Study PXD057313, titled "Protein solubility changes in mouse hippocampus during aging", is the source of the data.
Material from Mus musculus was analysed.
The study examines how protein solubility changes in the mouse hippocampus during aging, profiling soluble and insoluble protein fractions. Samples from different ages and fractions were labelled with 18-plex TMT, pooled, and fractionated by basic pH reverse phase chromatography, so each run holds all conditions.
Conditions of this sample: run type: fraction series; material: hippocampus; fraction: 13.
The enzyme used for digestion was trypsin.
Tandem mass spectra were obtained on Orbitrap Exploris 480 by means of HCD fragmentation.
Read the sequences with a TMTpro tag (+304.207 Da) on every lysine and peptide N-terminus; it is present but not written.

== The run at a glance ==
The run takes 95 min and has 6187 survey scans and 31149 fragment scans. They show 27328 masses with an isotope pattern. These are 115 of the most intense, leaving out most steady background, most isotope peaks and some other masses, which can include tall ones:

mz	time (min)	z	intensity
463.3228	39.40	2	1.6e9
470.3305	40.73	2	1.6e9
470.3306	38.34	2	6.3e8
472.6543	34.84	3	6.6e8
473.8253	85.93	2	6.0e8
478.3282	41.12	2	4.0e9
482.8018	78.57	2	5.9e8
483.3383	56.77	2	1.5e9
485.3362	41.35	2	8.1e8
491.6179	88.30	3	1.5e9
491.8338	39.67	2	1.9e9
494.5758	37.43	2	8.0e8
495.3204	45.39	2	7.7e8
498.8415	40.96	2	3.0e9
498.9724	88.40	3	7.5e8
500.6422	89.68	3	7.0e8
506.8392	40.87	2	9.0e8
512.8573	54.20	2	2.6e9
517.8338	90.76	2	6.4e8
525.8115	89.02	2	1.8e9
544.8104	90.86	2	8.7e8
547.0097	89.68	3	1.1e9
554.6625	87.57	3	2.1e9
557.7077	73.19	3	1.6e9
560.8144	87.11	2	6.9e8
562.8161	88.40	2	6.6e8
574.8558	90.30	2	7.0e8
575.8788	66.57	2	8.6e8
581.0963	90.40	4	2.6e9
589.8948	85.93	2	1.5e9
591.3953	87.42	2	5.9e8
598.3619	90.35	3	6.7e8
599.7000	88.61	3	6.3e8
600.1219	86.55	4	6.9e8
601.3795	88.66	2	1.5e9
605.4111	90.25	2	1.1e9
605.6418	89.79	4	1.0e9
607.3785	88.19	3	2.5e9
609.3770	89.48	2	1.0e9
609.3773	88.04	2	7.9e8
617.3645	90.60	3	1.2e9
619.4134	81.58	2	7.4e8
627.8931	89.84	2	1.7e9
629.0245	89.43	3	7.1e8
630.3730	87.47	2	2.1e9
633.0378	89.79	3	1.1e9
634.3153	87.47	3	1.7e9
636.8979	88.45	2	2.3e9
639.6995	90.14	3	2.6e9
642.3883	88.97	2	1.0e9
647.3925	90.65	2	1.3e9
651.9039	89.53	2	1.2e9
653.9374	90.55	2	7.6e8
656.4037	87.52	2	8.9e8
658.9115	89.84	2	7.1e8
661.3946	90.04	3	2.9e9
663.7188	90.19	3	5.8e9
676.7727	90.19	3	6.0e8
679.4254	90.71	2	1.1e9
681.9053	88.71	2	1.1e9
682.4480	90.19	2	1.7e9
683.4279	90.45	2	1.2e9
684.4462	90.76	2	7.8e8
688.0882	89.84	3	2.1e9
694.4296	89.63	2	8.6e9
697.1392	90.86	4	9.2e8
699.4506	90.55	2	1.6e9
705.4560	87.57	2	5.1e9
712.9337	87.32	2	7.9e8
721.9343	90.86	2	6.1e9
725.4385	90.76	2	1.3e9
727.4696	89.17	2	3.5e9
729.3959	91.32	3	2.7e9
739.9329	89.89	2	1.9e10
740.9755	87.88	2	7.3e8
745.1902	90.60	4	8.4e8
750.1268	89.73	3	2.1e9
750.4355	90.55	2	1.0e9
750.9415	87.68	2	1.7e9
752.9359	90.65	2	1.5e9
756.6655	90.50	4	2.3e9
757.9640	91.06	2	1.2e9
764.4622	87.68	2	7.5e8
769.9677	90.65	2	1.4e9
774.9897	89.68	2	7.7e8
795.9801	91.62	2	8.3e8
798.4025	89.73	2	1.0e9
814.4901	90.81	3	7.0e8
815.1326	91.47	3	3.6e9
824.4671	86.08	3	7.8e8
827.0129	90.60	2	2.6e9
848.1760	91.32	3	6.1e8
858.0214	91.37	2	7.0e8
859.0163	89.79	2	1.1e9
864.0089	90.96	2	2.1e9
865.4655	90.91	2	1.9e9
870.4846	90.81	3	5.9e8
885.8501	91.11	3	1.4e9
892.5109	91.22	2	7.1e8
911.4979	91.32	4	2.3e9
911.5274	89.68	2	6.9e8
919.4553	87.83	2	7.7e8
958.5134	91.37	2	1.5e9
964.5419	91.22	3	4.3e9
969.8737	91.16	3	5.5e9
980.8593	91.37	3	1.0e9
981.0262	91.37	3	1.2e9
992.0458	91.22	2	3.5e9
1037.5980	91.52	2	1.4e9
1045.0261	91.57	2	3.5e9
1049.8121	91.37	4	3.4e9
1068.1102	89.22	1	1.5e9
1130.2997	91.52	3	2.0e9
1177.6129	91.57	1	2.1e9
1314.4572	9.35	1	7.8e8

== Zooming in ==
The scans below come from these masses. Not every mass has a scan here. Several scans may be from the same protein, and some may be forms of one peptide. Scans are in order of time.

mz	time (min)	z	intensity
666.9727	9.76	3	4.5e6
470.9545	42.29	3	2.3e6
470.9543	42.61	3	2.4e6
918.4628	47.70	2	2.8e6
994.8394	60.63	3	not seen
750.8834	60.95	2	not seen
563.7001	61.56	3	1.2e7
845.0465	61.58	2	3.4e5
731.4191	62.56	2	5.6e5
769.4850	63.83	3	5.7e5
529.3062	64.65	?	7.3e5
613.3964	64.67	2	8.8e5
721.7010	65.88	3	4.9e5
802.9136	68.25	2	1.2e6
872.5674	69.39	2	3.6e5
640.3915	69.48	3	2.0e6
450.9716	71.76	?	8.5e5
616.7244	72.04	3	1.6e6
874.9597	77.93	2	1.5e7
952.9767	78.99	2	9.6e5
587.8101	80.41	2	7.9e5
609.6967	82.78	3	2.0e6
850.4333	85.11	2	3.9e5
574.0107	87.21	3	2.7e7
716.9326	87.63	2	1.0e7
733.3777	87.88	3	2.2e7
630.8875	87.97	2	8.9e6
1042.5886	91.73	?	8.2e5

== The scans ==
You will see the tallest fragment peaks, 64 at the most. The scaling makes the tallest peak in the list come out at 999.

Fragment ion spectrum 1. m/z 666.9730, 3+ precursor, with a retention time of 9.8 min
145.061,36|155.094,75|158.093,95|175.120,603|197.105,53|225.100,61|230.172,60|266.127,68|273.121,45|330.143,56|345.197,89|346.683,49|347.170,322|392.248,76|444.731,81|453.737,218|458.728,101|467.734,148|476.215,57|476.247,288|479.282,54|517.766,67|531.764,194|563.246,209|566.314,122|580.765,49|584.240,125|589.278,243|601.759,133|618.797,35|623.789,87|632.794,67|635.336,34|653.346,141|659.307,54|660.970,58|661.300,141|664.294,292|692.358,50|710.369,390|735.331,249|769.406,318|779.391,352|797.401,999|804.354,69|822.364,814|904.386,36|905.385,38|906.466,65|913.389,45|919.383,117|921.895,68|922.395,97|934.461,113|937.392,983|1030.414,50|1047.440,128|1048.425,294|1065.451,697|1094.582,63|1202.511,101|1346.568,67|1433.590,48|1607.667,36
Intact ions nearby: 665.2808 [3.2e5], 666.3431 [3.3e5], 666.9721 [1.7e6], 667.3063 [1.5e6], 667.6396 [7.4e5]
Suggested sequence: SSSSGSHQDSATSEGDR (99%)
Source protein: CDKN2A-interacting protein (Cdkn2aip, Q8BI72)
Fragment ions: {"145.061": "int. SG", "158.093": "y_1-NH3", "175.120": "y_1", "197.105": "int. SH-CO", "225.100": "int. SH", "266.127": "int. HQ", "273.121": "y_2-NH3", "330.143": "y_3-NH3", "347.170": "y_3", "392.248": "b_1", "458.728": "b_7-H2O^2+", "467.734": "b_7^2+", "476.215": "y_4", "479.282": "b_2", "531.764": "b_8^2+", "563.246": "y_5", "566.314": "b_3", "580.765": "b_9-NH3^2+", "589.278": "b_9^2+", "601.759": "y_11^2+", "623.789": "b_10-H2O^2+", "632.794": "b_10^2+", "635.336": "b_4-H2O", "653.346": "b_4", "659.307": "b_11-H2O^2+", "660.970": "parent-H2O^3+", "661.300": "parent-NH3^3+", "664.294": "y_6", "692.358": "b_5-H2O", "710.369": "b_5", "735.331": "y_7", "769.406": "a_6", "779.391": "b_6-H2O", "797.401": "b_6", "804.354": "y_8-H2O", "822.364": "y_8", "904.386": "b_16-NH3^2+", "906.466": "a_7", "919.383": "y_9-H2O", "934.461": "b_7", "937.392": "y_9", "1047.440": "y_10-H2O", "1048.425": "y_10-NH3", "1065.451": "y_10", "1202.511": "y_11", "1346.568": "y_13", "1433.590": "y_14", "1607.667": "y_16"}

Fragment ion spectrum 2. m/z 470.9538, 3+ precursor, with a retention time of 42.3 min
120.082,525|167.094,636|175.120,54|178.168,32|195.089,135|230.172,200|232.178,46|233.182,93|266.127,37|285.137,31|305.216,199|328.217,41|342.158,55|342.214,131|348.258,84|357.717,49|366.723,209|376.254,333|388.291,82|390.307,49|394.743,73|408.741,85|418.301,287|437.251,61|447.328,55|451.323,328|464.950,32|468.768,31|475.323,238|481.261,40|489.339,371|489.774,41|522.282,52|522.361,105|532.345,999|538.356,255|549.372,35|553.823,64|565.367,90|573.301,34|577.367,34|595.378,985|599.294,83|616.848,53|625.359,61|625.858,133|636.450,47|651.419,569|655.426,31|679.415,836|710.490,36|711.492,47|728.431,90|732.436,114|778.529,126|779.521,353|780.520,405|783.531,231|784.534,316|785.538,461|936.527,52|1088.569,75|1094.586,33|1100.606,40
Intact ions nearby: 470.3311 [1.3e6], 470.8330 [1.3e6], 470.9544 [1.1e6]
Suggested sequence: AVGFHGSK (99%)
Source protein: U5 small nuclear ribonucleoprotein TSSC4 (Tssc4, Q9JHE7)
Fragment ions: {"120.082": "imm F", "167.094": "int. HG-CO", "195.089": "int. HG", "285.137": "int. FH", "305.216": "tag ion", "342.158": "int. GFH", "348.258": "a_1", "357.717": "y_4-H2O^2+", "366.723": "y_4^2+", "376.254": "b_1", "408.741": "b_5^2+", "437.251": "b_6^2+", "447.328": "a_2", "451.323": "y_1", "464.950": "parent-H2O^3+", "468.768": "y_6^2+", "475.323": "b_2", "532.345": "b_3", "538.356": "y_2", "577.367": "y_3-H2O", "595.378": "y_3", "651.419": "a_4", "679.415": "b_4", "732.436": "y_4", "936.527": "y_6"}

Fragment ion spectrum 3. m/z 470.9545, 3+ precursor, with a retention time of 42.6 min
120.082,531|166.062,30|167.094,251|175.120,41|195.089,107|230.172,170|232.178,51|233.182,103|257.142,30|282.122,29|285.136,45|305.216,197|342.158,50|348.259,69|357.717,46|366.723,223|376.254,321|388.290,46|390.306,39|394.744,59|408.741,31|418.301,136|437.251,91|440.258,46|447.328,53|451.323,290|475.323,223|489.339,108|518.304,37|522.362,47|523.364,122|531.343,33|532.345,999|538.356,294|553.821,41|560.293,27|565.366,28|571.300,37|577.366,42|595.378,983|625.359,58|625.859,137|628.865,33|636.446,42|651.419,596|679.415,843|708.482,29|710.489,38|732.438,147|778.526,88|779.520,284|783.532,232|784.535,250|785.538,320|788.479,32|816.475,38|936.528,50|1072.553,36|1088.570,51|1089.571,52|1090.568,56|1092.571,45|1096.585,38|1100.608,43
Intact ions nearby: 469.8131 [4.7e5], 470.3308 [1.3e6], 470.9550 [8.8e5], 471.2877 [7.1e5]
The same precursor as scan 2 and at about the same time. Shared peaks include that scan's b_5^2+, b_6^2+, y_1, y_2, y_3, y_4, y_4^2+ and y_6.
Suggested sequence: AVGFHGSK (99%)
Source protein: U5 small nuclear ribonucleoprotein TSSC4 (Tssc4, Q9JHE7)
Fragment ions: {"120.082": "imm F", "167.094": "int. HG-CO", "195.089": "int. HG", "257.142": "int. FH-CO", "282.122": "int. HGS", "285.136": "int. FH", "305.216": "tag ion", "342.158": "int. GFH", "348.259": "a_1", "357.717": "y_4-H2O^2+", "366.723": "y_4^2+", "376.254": "b_1", "408.741": "b_5^2+", "437.251": "b_6^2+", "440.258": "y_5^2+", "447.328": "a_2", "451.323": "y_1", "475.323": "b_2", "518.304": "y_7^2+", "532.345": "b_3", "538.356": "y_2", "577.366": "y_3-H2O", "595.378": "y_3", "651.419": "a_4", "679.415": "b_4", "732.438": "y_4", "788.479": "a_5", "816.475": "b_5", "936.528": "y_6"}

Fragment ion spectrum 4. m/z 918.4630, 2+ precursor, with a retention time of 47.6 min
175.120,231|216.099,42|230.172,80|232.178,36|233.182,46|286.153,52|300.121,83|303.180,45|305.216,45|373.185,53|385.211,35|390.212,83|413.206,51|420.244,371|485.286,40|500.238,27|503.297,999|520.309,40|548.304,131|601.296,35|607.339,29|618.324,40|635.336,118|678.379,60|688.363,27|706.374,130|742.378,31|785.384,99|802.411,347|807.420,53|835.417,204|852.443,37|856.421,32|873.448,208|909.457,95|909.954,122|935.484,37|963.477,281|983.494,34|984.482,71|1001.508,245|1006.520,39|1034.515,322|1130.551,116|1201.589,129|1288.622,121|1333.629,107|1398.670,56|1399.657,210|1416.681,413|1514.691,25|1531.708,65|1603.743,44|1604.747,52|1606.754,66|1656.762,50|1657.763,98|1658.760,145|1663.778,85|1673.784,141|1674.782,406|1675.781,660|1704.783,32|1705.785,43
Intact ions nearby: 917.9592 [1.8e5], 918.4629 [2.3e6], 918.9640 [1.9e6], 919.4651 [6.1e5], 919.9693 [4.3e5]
Suggested sequence: DQSAEQAPSDLSQR (99%)
Source protein: Deubiquitinating protein VCPIP1 (Vcpip1, Q8CDG3)
Fragment ions: {"175.120": "y_1", "216.099": "int. QS", "286.153": "y_2-NH3", "300.121": "int. PSD", "303.180": "y_2", "305.216": "tag ion", "373.185": "y_3-NH3", "390.212": "y_3", "413.206": "int. PSDL", "420.244": "b_1", "485.286": "y_4-H2O", "500.238": "int. PSDLS", "503.297": "y_4", "520.309": "a_2", "548.304": "b_2", "601.296": "y_11^2+", "607.339": "a_3", "618.324": "y_5", "635.336": "b_3", "678.379": "a_4", "688.363": "b_4-H2O", "706.374": "b_4", "785.384": "y_7-NH3", "802.411": "y_7", "807.420": "a_5", "835.417": "b_5", "856.421": "y_8-NH3", "873.448": "y_8", "909.457": "parent-H2O^2+", "909.954": "parent-NH3^2+", "935.484": "a_6", "963.477": "b_6", "983.494": "y_9-H2O", "984.482": "y_9-NH3", "1001.508": "y_9", "1006.520": "a_7", "1034.515": "b_7", "1130.551": "y_10", "1201.589": "y_11", "1288.622": "y_12", "1333.629": "b_10", "1398.670": "y_13-H2O", "1399.657": "y_13-NH3", "1416.681": "y_13"}

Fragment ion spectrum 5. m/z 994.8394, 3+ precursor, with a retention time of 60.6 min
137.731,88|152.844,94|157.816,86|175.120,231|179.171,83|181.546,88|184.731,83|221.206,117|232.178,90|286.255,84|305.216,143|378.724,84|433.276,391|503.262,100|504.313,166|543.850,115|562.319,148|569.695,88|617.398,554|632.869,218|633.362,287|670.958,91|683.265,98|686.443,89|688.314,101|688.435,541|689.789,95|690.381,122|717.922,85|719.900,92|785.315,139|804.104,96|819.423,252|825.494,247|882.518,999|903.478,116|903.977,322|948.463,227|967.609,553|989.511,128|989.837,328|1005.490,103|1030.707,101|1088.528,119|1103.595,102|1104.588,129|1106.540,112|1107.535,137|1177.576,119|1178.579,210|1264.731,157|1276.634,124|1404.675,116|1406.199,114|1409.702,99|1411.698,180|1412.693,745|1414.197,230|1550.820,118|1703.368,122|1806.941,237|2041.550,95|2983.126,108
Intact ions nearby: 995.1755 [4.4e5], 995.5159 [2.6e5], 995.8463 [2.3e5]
Suggested sequence: QEAGEEGTAPSANGDTKVEEAQR (99%)
Source protein: High mobility group nucleosome-binding domain-containing protein 3 (Hmgn3, Q9DCB1)
Fragment ions: {"175.120": "y_1", "305.216": "tag ion", "433.276": "b_1", "503.262": "y_4", "562.319": "b_2", "632.869": "y_8^2+", "633.362": "b_3", "690.381": "b_4", "819.423": "b_5", "903.478": "y_14^2+", "948.463": "b_6", "989.511": "y_16^2+", "1005.490": "b_7", "1088.528": "b_8-H2O", "1106.540": "b_8", "1107.535": "b_8 isotope", "1177.576": "b_9", "1264.731": "y_8", "1550.820": "y_11"}

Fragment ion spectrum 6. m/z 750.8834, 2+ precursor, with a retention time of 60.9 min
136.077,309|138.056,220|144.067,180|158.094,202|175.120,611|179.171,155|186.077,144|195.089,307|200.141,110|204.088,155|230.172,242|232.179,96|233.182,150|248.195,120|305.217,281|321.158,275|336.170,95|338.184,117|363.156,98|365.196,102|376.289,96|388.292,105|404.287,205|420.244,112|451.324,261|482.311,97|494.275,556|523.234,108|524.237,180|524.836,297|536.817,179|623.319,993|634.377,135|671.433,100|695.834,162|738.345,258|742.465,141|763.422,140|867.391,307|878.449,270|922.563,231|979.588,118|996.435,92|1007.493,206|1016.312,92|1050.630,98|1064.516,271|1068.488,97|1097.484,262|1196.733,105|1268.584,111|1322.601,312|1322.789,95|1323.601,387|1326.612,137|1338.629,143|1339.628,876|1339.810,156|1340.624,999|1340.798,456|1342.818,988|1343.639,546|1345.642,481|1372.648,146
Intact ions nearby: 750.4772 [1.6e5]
Suggested sequence: VTEEDEGVYR (99%)
Source protein: Vascular endothelial growth factor receptor 1 (Flt1, P35969)
Fragment ions: {"136.077": "imm Y", "158.094": "y_1-NH3", "175.120": "y_1", "305.217": "tag ion", "321.158": "y_2-NH3", "338.184": "y_2", "376.289": "a_1", "404.287": "b_1", "494.275": "y_4", "623.319": "y_5", "634.377": "b_3", "738.345": "y_6", "763.422": "b_4", "867.391": "y_7", "878.449": "b_5", "996.435": "y_8", "1007.493": "b_6", "1064.516": "b_7", "1097.484": "y_9"}

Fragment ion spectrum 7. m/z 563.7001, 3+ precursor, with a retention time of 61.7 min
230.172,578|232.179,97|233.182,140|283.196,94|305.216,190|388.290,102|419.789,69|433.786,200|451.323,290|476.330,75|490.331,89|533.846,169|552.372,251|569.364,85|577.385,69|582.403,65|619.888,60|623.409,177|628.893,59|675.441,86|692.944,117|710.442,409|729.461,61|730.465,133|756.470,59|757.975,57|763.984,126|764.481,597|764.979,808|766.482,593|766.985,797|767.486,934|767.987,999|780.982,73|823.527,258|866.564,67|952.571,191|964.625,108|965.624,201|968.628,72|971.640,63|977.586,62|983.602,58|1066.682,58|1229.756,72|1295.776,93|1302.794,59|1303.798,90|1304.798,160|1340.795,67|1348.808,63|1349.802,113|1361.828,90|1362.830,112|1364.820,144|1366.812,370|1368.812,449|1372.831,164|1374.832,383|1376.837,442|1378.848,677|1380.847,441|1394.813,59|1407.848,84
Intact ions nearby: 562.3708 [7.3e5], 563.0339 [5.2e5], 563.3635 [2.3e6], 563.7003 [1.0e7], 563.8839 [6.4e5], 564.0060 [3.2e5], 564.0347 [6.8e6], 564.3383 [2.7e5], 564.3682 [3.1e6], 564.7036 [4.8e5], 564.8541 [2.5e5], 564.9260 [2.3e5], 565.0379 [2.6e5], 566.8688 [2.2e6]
Suggested sequence: KELSATK (99%)
Source protein: Huntingtin (Htt, P42859)
Fragment ions: {"305.216": "tag ion", "433.786": "b_2^2+", "451.323": "y_1", "490.331": "b_3^2+", "533.846": "b_4^2+", "552.372": "y_2", "569.364": "b_5^2+", "619.888": "b_6^2+", "623.409": "y_3", "710.442": "y_4", "823.527": "y_5", "866.564": "b_2", "952.571": "y_6", "1066.682": "b_4"}

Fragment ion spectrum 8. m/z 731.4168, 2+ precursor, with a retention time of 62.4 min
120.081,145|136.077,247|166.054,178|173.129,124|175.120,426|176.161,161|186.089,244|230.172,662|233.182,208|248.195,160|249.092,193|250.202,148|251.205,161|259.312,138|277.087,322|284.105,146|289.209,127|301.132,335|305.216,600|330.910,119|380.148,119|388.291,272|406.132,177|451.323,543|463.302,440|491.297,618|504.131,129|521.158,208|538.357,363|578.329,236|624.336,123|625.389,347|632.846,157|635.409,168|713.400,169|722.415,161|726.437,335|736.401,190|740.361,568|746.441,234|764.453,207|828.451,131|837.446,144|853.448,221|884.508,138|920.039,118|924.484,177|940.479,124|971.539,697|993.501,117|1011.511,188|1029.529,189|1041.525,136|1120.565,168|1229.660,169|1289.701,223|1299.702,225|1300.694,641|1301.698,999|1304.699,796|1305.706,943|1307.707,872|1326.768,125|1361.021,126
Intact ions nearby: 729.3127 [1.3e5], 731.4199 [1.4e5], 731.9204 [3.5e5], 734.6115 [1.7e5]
Suggested sequence: WSGTTSSK (99%)
Source protein: Double-strand break repair protein MRE11 (Mre11, Q61216)
Fragment ions: {"305.216": "tag ion", "451.323": "y_1", "463.302": "a_1", "491.297": "b_1", "538.357": "y_2", "578.329": "b_2", "625.389": "y_3", "722.415": "parent-H2O^2+", "726.437": "y_4", "736.401": "b_4", "837.446": "b_5", "884.508": "y_6", "924.484": "b_6", "971.539": "y_7", "993.501": "b_7-H2O", "1011.511": "b_7"}

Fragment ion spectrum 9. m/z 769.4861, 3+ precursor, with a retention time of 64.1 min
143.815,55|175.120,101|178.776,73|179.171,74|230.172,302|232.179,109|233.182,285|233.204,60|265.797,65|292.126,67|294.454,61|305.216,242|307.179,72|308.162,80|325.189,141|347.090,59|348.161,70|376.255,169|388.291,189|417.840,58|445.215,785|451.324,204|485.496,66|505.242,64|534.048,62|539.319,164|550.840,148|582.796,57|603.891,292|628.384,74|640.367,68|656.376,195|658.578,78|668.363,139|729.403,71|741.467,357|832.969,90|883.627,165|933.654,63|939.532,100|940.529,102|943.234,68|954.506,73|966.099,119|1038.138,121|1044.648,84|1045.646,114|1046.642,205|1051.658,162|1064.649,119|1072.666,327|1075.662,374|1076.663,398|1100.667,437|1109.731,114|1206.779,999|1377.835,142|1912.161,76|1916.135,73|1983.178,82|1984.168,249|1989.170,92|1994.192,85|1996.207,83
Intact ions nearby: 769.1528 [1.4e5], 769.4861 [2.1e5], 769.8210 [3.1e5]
Suggested sequence: AYEKPPEKK (99%)
Source protein: Interleukin enhancer-binding factor 2 (Ilf2, Q9CXY6)
Fragment ions: {"305.216": "tag ion", "376.255": "b_1", "451.324": "y_1", "539.319": "b_2", "550.840": "b_4^2+", "603.891": "y_5^2+", "640.367": "a_3", "668.363": "b_3", "883.627": "y_2", "966.099": "y_8^2+", "1100.667": "b_4", "1109.731": "y_4", "1206.779": "y_5"}

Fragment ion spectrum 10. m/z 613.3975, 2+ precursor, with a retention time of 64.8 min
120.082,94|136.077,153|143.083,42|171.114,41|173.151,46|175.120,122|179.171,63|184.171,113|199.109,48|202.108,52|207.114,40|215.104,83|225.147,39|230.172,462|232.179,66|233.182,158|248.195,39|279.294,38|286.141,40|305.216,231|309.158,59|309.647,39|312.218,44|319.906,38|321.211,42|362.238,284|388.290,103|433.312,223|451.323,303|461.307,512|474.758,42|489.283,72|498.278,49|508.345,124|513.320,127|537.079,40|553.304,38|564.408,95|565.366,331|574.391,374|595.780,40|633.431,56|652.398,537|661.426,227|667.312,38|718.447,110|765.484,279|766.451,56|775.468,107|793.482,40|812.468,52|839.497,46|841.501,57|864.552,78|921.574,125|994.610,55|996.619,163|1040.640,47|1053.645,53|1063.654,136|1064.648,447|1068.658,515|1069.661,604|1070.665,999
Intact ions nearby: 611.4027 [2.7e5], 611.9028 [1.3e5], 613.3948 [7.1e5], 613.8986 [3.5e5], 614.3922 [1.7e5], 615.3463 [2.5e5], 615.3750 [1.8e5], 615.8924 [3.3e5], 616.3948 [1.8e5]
Suggested sequence: GVLSGGK (99%)
Source protein: Protein phosphatase 3 catalytic subunit alpha (Ppp3ca, P63328) (or a close relative)
Fragment ions: {"305.216": "tag ion", "362.238": "b_1", "433.312": "a_2", "451.323": "y_1", "461.307": "b_2", "508.345": "y_2", "565.366": "y_3", "574.391": "b_3", "633.431": "a_4", "652.398": "y_4", "661.426": "b_4", "718.447": "b_5", "765.484": "y_5", "775.468": "b_6", "864.552": "y_6"}

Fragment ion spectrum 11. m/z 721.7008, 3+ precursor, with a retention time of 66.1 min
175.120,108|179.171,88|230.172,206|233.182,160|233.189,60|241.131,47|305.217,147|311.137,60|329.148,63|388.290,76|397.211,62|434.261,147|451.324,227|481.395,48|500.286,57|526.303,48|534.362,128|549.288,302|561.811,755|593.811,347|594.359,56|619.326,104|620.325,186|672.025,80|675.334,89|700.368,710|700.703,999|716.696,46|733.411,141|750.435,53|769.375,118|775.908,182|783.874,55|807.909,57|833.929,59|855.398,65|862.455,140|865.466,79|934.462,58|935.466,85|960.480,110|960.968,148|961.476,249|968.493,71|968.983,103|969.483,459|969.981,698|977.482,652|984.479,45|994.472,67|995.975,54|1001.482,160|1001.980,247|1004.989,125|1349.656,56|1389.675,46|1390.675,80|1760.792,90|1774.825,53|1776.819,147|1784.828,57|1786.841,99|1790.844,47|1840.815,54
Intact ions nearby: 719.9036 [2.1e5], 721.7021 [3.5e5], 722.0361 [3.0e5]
Suggested sequence: EDALEDTRDSEM(+15.99)K (99%)
Source protein: Clusterin (Clu, Q06890)
Fragment ions: {"305.217": "tag ion", "434.261": "b_1", "451.324": "y_1", "534.362": "y_2-CH4SO", "549.288": "b_2", "561.811": "y_7-CH4SO^2+", "593.811": "y_7^2+", "620.325": "b_3", "675.334": "b_9^2+", "700.368": "parent-CH4SO^3+", "700.703": "parent-CH4SO^3+ isotope", "733.411": "b_4", "750.435": "y_4-CH4SO", "775.908": "y_11-CH4SO^2+", "807.909": "y_11^2+", "862.455": "b_5", "865.466": "y_5-CH4SO", "977.482": "b_6", "1349.656": "b_9"}

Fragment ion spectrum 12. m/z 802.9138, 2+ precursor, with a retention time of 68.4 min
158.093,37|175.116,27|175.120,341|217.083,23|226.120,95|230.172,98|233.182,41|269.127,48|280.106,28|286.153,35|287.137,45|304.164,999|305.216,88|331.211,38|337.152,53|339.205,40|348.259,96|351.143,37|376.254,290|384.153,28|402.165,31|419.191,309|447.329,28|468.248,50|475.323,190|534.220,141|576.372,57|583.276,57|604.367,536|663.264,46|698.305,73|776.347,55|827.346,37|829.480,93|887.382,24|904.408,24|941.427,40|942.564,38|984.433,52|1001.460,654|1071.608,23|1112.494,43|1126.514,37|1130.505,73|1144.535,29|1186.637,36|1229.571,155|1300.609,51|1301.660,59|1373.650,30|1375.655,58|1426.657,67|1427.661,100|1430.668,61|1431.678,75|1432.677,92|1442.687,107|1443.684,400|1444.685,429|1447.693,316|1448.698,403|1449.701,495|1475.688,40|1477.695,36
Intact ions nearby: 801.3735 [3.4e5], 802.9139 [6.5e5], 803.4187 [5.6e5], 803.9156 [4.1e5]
Suggested sequence: AVEPQLEDDER (99%)
Source protein: Phospholipid transfer protein (Pltp, P55065)
Fragment ions: {"158.093": "y_1-NH3", "175.120": "y_1", "226.120": "int. PQ", "286.153": "y_2-H2O", "287.137": "y_2-NH3", "304.164": "y_2", "305.216": "tag ion", "339.205": "int. PQL", "348.259": "a_1", "376.254": "b_1", "402.165": "y_3-NH3", "419.191": "y_3", "447.329": "a_2", "468.248": "int. EPQL", "475.323": "b_2", "534.220": "y_4", "576.372": "a_3", "583.276": "int. PQLED", "604.367": "b_3", "663.264": "y_5", "698.305": "int. PQLEDD", "776.347": "y_6", "829.480": "b_5", "887.382": "y_7-NH3", "904.408": "y_7", "942.564": "b_6", "984.433": "y_8-NH3", "1001.460": "y_8", "1071.608": "b_7", "1112.494": "y_9-H2O", "1130.505": "y_9", "1186.637": "b_8", "1229.571": "y_10", "1301.660": "b_9"}

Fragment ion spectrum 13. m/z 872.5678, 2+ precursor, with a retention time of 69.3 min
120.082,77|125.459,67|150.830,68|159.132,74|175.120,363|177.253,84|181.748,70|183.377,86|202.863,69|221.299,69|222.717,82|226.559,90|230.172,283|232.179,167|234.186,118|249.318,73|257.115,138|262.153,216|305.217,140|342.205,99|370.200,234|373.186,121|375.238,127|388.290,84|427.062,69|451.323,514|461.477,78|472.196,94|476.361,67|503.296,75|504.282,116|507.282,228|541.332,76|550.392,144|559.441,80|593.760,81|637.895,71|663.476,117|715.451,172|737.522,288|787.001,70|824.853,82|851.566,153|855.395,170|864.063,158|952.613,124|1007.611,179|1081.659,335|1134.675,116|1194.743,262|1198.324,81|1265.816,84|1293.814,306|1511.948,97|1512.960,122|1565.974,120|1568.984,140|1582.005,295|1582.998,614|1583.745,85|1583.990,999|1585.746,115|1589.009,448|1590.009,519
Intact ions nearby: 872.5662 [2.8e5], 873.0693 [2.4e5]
Suggested sequence: KNTELVK (95%)
Source protein: Deubiquitinating protein VCPIP1 (Vcpip1, Q8CDG3)
Fragment ions: {"305.217": "tag ion", "342.205": "int. ELV", "451.323": "y_1", "541.332": "b_4^2+", "550.392": "y_2", "663.476": "y_3", "737.522": "b_1", "851.566": "b_2", "952.613": "b_3", "1007.611": "y_6", "1081.659": "b_4", "1194.743": "b_5", "1265.816": "a_6", "1293.814": "b_6"}

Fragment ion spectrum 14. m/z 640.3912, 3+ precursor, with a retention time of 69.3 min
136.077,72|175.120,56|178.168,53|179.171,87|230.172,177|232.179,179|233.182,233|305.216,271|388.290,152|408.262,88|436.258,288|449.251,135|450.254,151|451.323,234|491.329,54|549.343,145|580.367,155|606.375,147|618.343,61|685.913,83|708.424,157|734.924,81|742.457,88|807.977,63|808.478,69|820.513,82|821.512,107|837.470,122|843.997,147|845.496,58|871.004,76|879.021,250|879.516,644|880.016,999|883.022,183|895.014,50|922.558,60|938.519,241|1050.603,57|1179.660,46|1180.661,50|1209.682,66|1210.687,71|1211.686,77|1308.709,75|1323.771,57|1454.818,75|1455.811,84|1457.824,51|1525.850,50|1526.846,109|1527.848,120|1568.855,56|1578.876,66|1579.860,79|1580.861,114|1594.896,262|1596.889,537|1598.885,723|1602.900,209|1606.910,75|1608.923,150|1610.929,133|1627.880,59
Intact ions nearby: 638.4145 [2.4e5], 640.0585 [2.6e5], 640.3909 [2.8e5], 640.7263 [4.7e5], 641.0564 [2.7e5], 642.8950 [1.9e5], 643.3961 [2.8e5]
Suggested sequence: MIKTEQEK (99%)
Source protein: Girdin (Ccdc88a, Q5SNZ0)
Fragment ions: {"305.216": "tag ion", "408.262": "a_1", "436.258": "b_1", "451.323": "y_1", "491.329": "b_3^2+", "549.343": "b_2", "580.367": "y_2", "606.375": "b_5^2+", "685.913": "y_6^2+", "708.424": "y_3", "734.924": "b_7^2+", "742.457": "y_7^2+", "837.470": "y_4", "938.519": "y_5"}

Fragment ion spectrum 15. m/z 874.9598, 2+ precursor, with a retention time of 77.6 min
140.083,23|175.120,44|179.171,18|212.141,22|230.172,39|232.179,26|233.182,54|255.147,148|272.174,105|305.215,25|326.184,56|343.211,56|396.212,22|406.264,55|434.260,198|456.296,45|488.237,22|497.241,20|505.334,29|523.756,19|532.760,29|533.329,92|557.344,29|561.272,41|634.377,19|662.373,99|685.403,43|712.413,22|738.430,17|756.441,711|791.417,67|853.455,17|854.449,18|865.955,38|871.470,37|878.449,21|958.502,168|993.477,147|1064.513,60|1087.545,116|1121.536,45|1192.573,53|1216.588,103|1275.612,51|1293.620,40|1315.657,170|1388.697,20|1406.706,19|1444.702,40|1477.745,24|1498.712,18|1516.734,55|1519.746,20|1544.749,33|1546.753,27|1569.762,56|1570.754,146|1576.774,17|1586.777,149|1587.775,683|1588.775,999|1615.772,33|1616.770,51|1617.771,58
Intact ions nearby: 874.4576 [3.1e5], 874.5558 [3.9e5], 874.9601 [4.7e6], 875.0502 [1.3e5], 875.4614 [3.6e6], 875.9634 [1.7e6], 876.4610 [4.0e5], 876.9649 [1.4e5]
Suggested sequence: EVEESDAGATLAPR (99%)
Source protein: PH and SEC7 domain-containing protein 1 (Psd, Q5DTT2)
Fragment ions: {"175.120": "y_1", "255.147": "y_2-NH3", "272.174": "y_2", "305.215": "tag ion", "326.184": "y_3-NH3", "343.211": "y_3", "406.264": "a_1", "434.260": "b_1", "456.296": "y_4", "505.334": "a_2", "533.329": "b_2", "557.344": "y_5", "634.377": "a_3", "662.373": "b_3", "685.403": "y_7", "738.430": "y_8-H2O", "756.441": "y_8", "791.417": "b_4", "853.455": "y_9-H2O", "854.449": "y_9-NH3", "865.955": "parent-H2O^2+", "871.470": "y_9", "878.449": "b_5", "958.502": "y_10", "993.477": "b_6", "1064.513": "b_7", "1087.545": "y_11", "1121.536": "b_8", "1192.573": "b_9", "1216.588": "y_12", "1275.612": "b_10-H2O", "1293.620": "b_10", "1315.657": "y_13", "1388.697": "b_11-H2O", "1406.706": "b_11", "1477.745": "b_12"}

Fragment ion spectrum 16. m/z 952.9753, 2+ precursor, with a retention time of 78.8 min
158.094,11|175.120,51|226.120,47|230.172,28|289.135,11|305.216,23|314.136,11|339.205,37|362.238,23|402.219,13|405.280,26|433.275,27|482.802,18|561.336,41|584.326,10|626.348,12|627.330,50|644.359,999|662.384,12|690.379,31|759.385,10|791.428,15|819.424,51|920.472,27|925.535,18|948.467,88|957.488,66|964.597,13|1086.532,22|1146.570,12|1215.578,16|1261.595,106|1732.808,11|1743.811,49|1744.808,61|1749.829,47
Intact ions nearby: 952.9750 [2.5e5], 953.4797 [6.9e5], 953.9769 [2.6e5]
Suggested sequence: GAQEEEPTDPQLMR (99%)
Source protein: Pre-B-cell leukemia transcription factor 1 (Pbx1, P41778)
Fragment ions: {"158.094": "y_1-NH3", "175.120": "y_1", "226.120": "int. PQ", "289.135": "y_2-NH3", "305.216": "tag ion", "314.136": "int. PTD", "339.205": "int. PQL", "362.238": "b_1", "402.219": "y_3-NH3", "405.280": "a_2", "433.275": "b_2", "561.336": "b_3", "627.330": "y_5-NH3", "644.359": "y_5", "662.384": "a_4", "690.379": "b_4", "759.385": "y_6", "791.428": "a_5", "819.424": "b_5", "920.472": "a_6", "948.467": "b_6", "957.488": "y_8", "1086.532": "y_9", "1146.570": "b_8", "1215.578": "y_10", "1261.595": "b_9"}

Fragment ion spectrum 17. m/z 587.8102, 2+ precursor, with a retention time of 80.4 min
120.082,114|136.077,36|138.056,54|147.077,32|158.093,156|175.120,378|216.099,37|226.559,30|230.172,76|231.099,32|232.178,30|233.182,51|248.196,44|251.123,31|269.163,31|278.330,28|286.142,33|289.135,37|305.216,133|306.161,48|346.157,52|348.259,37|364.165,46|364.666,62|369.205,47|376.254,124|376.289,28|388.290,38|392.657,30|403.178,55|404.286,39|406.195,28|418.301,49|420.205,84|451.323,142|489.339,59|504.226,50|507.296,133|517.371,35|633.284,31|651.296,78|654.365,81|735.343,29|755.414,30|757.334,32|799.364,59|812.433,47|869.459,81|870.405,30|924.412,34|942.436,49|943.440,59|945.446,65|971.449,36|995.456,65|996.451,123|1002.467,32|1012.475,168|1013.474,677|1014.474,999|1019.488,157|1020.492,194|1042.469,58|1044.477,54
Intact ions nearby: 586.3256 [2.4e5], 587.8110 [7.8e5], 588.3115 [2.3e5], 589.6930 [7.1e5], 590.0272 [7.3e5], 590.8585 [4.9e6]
Suggested sequence: AMFTGGMR (99%)
Source protein: Kelch-like protein 26 (Klhl26, Q8BGY4)
Fragment ions: {"120.082": "imm F", "158.093": "y_1-NH3", "175.120": "y_1", "216.099": "int. TGG", "289.135": "y_2-NH3", "305.216": "tag ion", "306.161": "y_2", "346.157": "y_3-NH3", "348.259": "a_1", "376.254": "b_1", "403.178": "y_4-NH3", "420.205": "y_4", "504.226": "y_5-NH3", "507.296": "b_2", "651.296": "y_6-NH3", "654.365": "b_3", "755.414": "b_4", "799.364": "y_7", "812.433": "b_5", "869.459": "b_6"}

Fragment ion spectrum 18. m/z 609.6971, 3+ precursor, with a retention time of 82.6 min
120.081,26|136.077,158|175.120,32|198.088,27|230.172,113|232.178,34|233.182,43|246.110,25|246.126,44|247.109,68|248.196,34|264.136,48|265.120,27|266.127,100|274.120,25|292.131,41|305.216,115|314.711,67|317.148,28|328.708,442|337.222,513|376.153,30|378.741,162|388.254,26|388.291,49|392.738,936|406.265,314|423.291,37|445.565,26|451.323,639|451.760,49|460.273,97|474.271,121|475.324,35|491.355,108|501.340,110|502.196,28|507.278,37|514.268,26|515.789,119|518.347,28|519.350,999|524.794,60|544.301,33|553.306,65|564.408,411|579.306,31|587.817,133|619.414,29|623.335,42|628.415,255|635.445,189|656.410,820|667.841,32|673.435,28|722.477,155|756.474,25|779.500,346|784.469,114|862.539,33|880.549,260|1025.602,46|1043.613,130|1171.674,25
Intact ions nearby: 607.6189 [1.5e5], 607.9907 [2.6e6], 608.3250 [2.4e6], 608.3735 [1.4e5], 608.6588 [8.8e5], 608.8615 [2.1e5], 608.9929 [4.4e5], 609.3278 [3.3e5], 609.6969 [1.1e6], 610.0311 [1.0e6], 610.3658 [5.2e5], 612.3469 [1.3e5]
Suggested sequence: TLHQYTGSALK (99%)
Source protein: E3 ubiquitin-protein ligase UBR2 (Ubr2, Q6WKZ8)
Fragment ions: {"136.077": "imm Y", "246.110": "int. TGS", "247.109": "int. YT-H2O", "264.136": "int. QY-CO", "265.120": "int. YT", "266.127": "int. HQ", "292.131": "int. QY", "305.216": "tag ion", "317.148": "int. TGSA", "328.708": "b_3^2+", "392.738": "b_4^2+", "406.265": "b_1", "451.323": "y_1", "474.271": "b_5^2+", "491.355": "a_2", "501.340": "b_2-H2O", "515.789": "b_6-H2O^2+", "519.350": "b_2", "524.794": "b_6^2+", "544.301": "b_7-H2O^2+", "553.306": "b_7^2+", "564.408": "y_2", "587.817": "b_8-H2O^2+", "623.335": "b_9-H2O^2+", "628.415": "a_3", "635.445": "y_3", "656.410": "b_3", "722.477": "y_4", "756.474": "a_4", "779.500": "y_5", "784.469": "b_4", "862.539": "y_6-H2O", "880.549": "y_6", "1025.602": "y_7-H2O", "1043.613": "y_7", "1171.674": "y_8"}

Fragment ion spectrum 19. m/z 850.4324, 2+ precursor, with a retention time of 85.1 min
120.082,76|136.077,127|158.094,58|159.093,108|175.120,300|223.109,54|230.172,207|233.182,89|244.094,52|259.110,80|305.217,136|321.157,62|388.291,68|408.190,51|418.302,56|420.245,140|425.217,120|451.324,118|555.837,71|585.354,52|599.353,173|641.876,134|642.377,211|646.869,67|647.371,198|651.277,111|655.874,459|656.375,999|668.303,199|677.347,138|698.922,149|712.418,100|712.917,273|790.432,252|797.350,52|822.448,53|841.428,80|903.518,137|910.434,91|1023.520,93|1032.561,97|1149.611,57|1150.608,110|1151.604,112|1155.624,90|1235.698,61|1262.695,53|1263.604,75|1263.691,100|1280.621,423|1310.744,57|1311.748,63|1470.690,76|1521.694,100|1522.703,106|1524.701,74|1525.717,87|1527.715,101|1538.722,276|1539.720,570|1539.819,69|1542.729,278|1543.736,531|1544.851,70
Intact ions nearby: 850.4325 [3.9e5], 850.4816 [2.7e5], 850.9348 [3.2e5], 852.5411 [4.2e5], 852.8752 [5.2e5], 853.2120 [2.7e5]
Suggested sequence: DQELIENESYR (99%)
Source protein: Serine-rich coiled-coil domain-containing protein 2 (Ccser2, Q3UHI0)
Fragment ions: {"136.077": "imm Y", "158.094": "y_1-NH3", "175.120": "y_1", "305.217": "tag ion", "321.157": "y_2-NH3", "408.190": "y_3-NH3", "420.245": "b_1", "425.217": "y_3", "651.277": "y_5-NH3", "668.303": "y_5", "677.347": "b_3", "790.432": "b_4", "797.350": "y_6", "841.428": "parent-H2O^2+", "903.518": "b_5", "910.434": "y_7", "1023.520": "y_8", "1032.561": "b_6", "1263.604": "y_10-NH3", "1280.621": "y_10"}

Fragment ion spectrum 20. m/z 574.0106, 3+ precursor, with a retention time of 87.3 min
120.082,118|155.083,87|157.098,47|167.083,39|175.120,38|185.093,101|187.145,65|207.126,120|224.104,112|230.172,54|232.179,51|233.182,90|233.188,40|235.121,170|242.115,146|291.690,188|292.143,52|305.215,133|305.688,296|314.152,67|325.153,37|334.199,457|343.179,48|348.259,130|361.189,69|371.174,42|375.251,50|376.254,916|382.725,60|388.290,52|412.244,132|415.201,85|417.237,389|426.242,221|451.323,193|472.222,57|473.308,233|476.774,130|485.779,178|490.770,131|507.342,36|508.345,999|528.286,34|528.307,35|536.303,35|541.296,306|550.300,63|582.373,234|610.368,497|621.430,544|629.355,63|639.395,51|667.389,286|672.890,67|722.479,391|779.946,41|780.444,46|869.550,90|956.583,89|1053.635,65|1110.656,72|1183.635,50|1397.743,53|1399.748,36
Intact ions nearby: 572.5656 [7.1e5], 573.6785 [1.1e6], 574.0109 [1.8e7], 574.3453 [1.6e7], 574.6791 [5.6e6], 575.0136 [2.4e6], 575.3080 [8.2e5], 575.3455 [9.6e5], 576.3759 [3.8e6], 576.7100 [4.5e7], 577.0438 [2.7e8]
Suggested sequence: APHGPSFTIGK (99%)
Source protein: Glutamate receptor ionotropic, NMDA 2A (Grin2a, P35436)
Fragment ions: {"120.082": "imm F", "155.083": "int. GP", "157.098": "int. PS-CO", "167.083": "int. PS-H2O", "185.093": "int. PS", "207.126": "int. PH-CO", "224.104": "int. GPS-H2O", "235.121": "int. PH", "242.115": "int. GPS", "292.143": "int. PHG", "305.215": "tag ion", "305.688": "b_3^2+", "334.199": "b_4^2+", "348.259": "a_1", "376.254": "b_1", "382.725": "b_5^2+", "417.237": "b_6-H2O^2+", "426.242": "b_6^2+", "451.323": "y_1", "473.308": "b_2", "490.770": "b_7-H2O^2+", "508.345": "y_2", "541.296": "b_8-H2O^2+", "550.300": "b_8^2+", "582.373": "a_3", "610.368": "b_3", "621.430": "y_3", "639.395": "a_4", "667.389": "b_4", "672.890": "y_10^2+", "722.479": "y_4", "869.550": "y_5", "956.583": "y_6", "1053.635": "y_7", "1110.656": "y_8"}

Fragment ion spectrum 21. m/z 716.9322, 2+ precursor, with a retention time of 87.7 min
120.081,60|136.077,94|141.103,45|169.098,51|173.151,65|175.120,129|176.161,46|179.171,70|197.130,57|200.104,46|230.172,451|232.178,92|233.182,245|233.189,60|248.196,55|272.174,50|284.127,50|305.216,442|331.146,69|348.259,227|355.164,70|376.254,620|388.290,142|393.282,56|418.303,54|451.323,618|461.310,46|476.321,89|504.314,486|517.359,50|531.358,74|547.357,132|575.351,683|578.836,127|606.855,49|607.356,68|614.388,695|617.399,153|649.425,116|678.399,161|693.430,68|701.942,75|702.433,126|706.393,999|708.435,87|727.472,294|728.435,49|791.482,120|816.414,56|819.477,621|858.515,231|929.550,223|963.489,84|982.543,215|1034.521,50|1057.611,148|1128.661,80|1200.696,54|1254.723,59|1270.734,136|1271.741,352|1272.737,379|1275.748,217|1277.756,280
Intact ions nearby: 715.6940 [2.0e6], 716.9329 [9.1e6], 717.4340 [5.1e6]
Suggested sequence: AQAMIYK (98%)
Source protein: HECT-type E3 ubiquitin transferase (Herc1, E9PZP8)
Fragment ions: {"136.077": "imm Y", "200.104": "int. QA", "305.216": "tag ion", "331.146": "int. QAM", "348.259": "a_1", "376.254": "b_1", "451.323": "y_1", "476.321": "a_2", "504.314": "b_2", "547.357": "a_3", "575.351": "b_3", "614.388": "y_2", "678.399": "a_4", "706.393": "b_4", "727.472": "y_3", "791.482": "a_5", "819.477": "b_5", "858.515": "y_4", "929.550": "y_5", "982.543": "b_6", "1057.611": "y_6"}

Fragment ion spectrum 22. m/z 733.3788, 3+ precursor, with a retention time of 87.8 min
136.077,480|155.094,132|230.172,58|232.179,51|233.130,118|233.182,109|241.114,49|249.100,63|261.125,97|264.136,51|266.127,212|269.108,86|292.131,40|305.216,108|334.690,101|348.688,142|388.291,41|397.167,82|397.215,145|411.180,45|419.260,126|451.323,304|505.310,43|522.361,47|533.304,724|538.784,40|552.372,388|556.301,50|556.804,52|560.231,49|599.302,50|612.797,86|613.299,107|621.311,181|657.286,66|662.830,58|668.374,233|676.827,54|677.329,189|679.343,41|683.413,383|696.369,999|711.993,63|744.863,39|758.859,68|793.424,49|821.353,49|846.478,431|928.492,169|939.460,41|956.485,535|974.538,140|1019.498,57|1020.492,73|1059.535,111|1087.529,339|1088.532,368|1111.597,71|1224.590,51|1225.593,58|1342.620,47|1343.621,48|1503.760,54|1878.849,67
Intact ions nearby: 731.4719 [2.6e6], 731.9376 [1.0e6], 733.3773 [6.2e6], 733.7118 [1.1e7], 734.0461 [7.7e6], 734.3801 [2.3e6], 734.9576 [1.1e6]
Suggested sequence: NNYPYMHQYMTK (99%)
Source protein: Glutamate receptor ionotropic, NMDA 2A (Grin2a, P35436)
Fragment ions: {"136.077": "imm Y", "233.130": "int. YP-CO", "241.114": "int. MH-CO", "261.125": "int. YP", "264.136": "int. QY-CO", "266.127": "int. HQ", "269.108": "int. MH", "292.131": "int. QY", "305.216": "tag ion", "397.167": "int. MHQ", "419.260": "b_1", "451.323": "y_1", "505.310": "a_2", "533.304": "b_2", "552.372": "y_2", "556.301": "y_6^2+", "556.804": "y_6^2+ isotope", "560.231": "int. YMHQ", "612.797": "b_7^2+", "613.299": "b_7^2+ isotope", "657.286": "int. PYMHQ", "668.374": "a_3", "676.827": "b_8^2+", "679.343": "b_3-NH3", "683.413": "y_3", "696.369": "b_3", "793.424": "b_4", "846.478": "y_4", "928.492": "a_5", "939.460": "b_5-NH3", "956.485": "b_5", "974.538": "y_5", "1059.535": "a_6", "1087.529": "b_6", "1088.532": "b_6 isotope", "1111.597": "y_6", "1224.590": "b_7", "1225.593": "b_7 isotope"}

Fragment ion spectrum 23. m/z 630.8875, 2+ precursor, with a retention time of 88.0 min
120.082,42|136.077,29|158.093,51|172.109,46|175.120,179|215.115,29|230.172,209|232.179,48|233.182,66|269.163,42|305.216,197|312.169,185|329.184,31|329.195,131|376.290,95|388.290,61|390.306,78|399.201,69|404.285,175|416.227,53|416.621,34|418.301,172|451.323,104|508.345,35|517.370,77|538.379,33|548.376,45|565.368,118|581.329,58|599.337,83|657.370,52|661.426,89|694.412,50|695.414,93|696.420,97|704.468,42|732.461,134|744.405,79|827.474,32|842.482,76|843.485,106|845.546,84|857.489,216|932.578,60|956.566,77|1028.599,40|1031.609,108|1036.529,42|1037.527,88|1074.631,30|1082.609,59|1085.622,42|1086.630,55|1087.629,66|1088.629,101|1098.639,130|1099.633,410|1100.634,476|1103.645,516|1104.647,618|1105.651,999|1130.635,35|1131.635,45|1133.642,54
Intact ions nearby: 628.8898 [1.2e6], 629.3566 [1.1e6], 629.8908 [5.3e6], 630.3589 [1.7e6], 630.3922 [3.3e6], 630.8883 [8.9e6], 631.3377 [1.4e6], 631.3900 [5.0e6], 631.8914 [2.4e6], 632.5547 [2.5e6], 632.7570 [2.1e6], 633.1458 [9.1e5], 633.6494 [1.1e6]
Suggested sequence: VLSGALSPGR (99%)
Source protein: Methylmalonic aciduria type A homolog, mitochondrial (Mmaa, Q8C7H1)
Fragment ions: {"158.093": "y_1-NH3", "175.120": "y_1", "215.115": "y_2-NH3", "305.216": "tag ion", "312.169": "y_3-NH3", "329.184": "int. LSGA", "329.195": "y_3", "376.290": "a_1", "399.201": "y_4-NH3", "404.285": "b_1", "416.227": "y_4", "517.370": "b_2", "657.370": "y_7", "661.426": "b_4", "704.468": "a_5", "732.461": "b_5", "744.405": "y_8", "845.546": "b_6", "857.489": "y_9", "932.578": "b_7"}

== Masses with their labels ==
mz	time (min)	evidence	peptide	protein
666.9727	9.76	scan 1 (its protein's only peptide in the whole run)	SSSSGSHQDSATSEGDR	Cdkn2aip (rests on one peptide)
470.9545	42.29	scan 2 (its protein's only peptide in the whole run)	AVGFHGSK	Tssc4 (rests on one peptide)
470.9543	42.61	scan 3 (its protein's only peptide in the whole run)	AVGFHGSK	Tssc4 (rests on one peptide)
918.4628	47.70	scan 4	DQSAEQAPSDLSQR	Vcpip1
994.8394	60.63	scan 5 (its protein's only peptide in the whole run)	QEAGEEGTAPSANGDTKVEEAQR	Hmgn3 (rests on one peptide)
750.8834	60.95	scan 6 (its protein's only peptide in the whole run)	VTEEDEGVYR	Flt1 (rests on one peptide)
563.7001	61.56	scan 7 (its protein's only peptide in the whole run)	KELSATK	Htt (rests on one peptide)
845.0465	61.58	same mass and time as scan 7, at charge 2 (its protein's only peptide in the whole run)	KELSATK	Htt (rests on one peptide)
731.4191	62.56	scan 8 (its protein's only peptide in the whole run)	WSGTTSSK	Mre11 (rests on one peptide)
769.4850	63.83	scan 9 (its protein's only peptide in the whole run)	AYEKPPEKK	Ilf2 (rests on one peptide)
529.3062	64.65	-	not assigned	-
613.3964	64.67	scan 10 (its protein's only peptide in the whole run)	GVLSGGK	Ppp3ca (or a close relative) (rests on one peptide)
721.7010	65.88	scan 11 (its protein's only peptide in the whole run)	EDALEDTRDSEM(+15.99)K	Clu (rests on one peptide)
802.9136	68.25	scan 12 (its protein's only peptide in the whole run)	AVEPQLEDDER	Pltp (rests on one peptide)
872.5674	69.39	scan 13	KNTELVK	Vcpip1
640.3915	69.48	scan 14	MIKTEQEK	Ccdc88a
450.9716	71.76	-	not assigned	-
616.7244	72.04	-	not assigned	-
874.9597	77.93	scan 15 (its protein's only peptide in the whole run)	EVEESDAGATLAPR	Psd (rests on one peptide)
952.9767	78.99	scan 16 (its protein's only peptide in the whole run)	GAQEEEPTDPQLMR	Pbx1 (rests on one peptide)
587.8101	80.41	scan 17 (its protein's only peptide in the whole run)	AMFTGGMR	Klhl26 (rests on one peptide)
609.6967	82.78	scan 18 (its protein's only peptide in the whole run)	TLHQYTGSALK	Ubr2 (rests on one peptide)
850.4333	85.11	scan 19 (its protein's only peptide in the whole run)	DQELIENESYR	Ccser2 (rests on one peptide)
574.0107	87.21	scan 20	APHGPSFTIGK	Grin2a
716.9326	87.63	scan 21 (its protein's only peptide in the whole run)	AQAMIYK	Herc1 (rests on one peptide)
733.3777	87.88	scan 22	NNYPYMHQYMTK	Grin2a
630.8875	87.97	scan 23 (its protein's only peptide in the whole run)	VLSGALSPGR	Mmaa (rests on one peptide)
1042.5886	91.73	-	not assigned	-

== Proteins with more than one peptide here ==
- Scans 4 and 13: 2 peptides of Deubiquitinating protein VCPIP1 (Vcpip1, Q8CDG3). These scans cover residues 111-117 and 1125-1138 of its 1220 residues.
- Scans 20 and 22: 2 peptides of Glutamate receptor ionotropic, NMDA 2A (Grin2a, P35436). These scans cover residues 593-603 and 696-707 of its 1464 residues.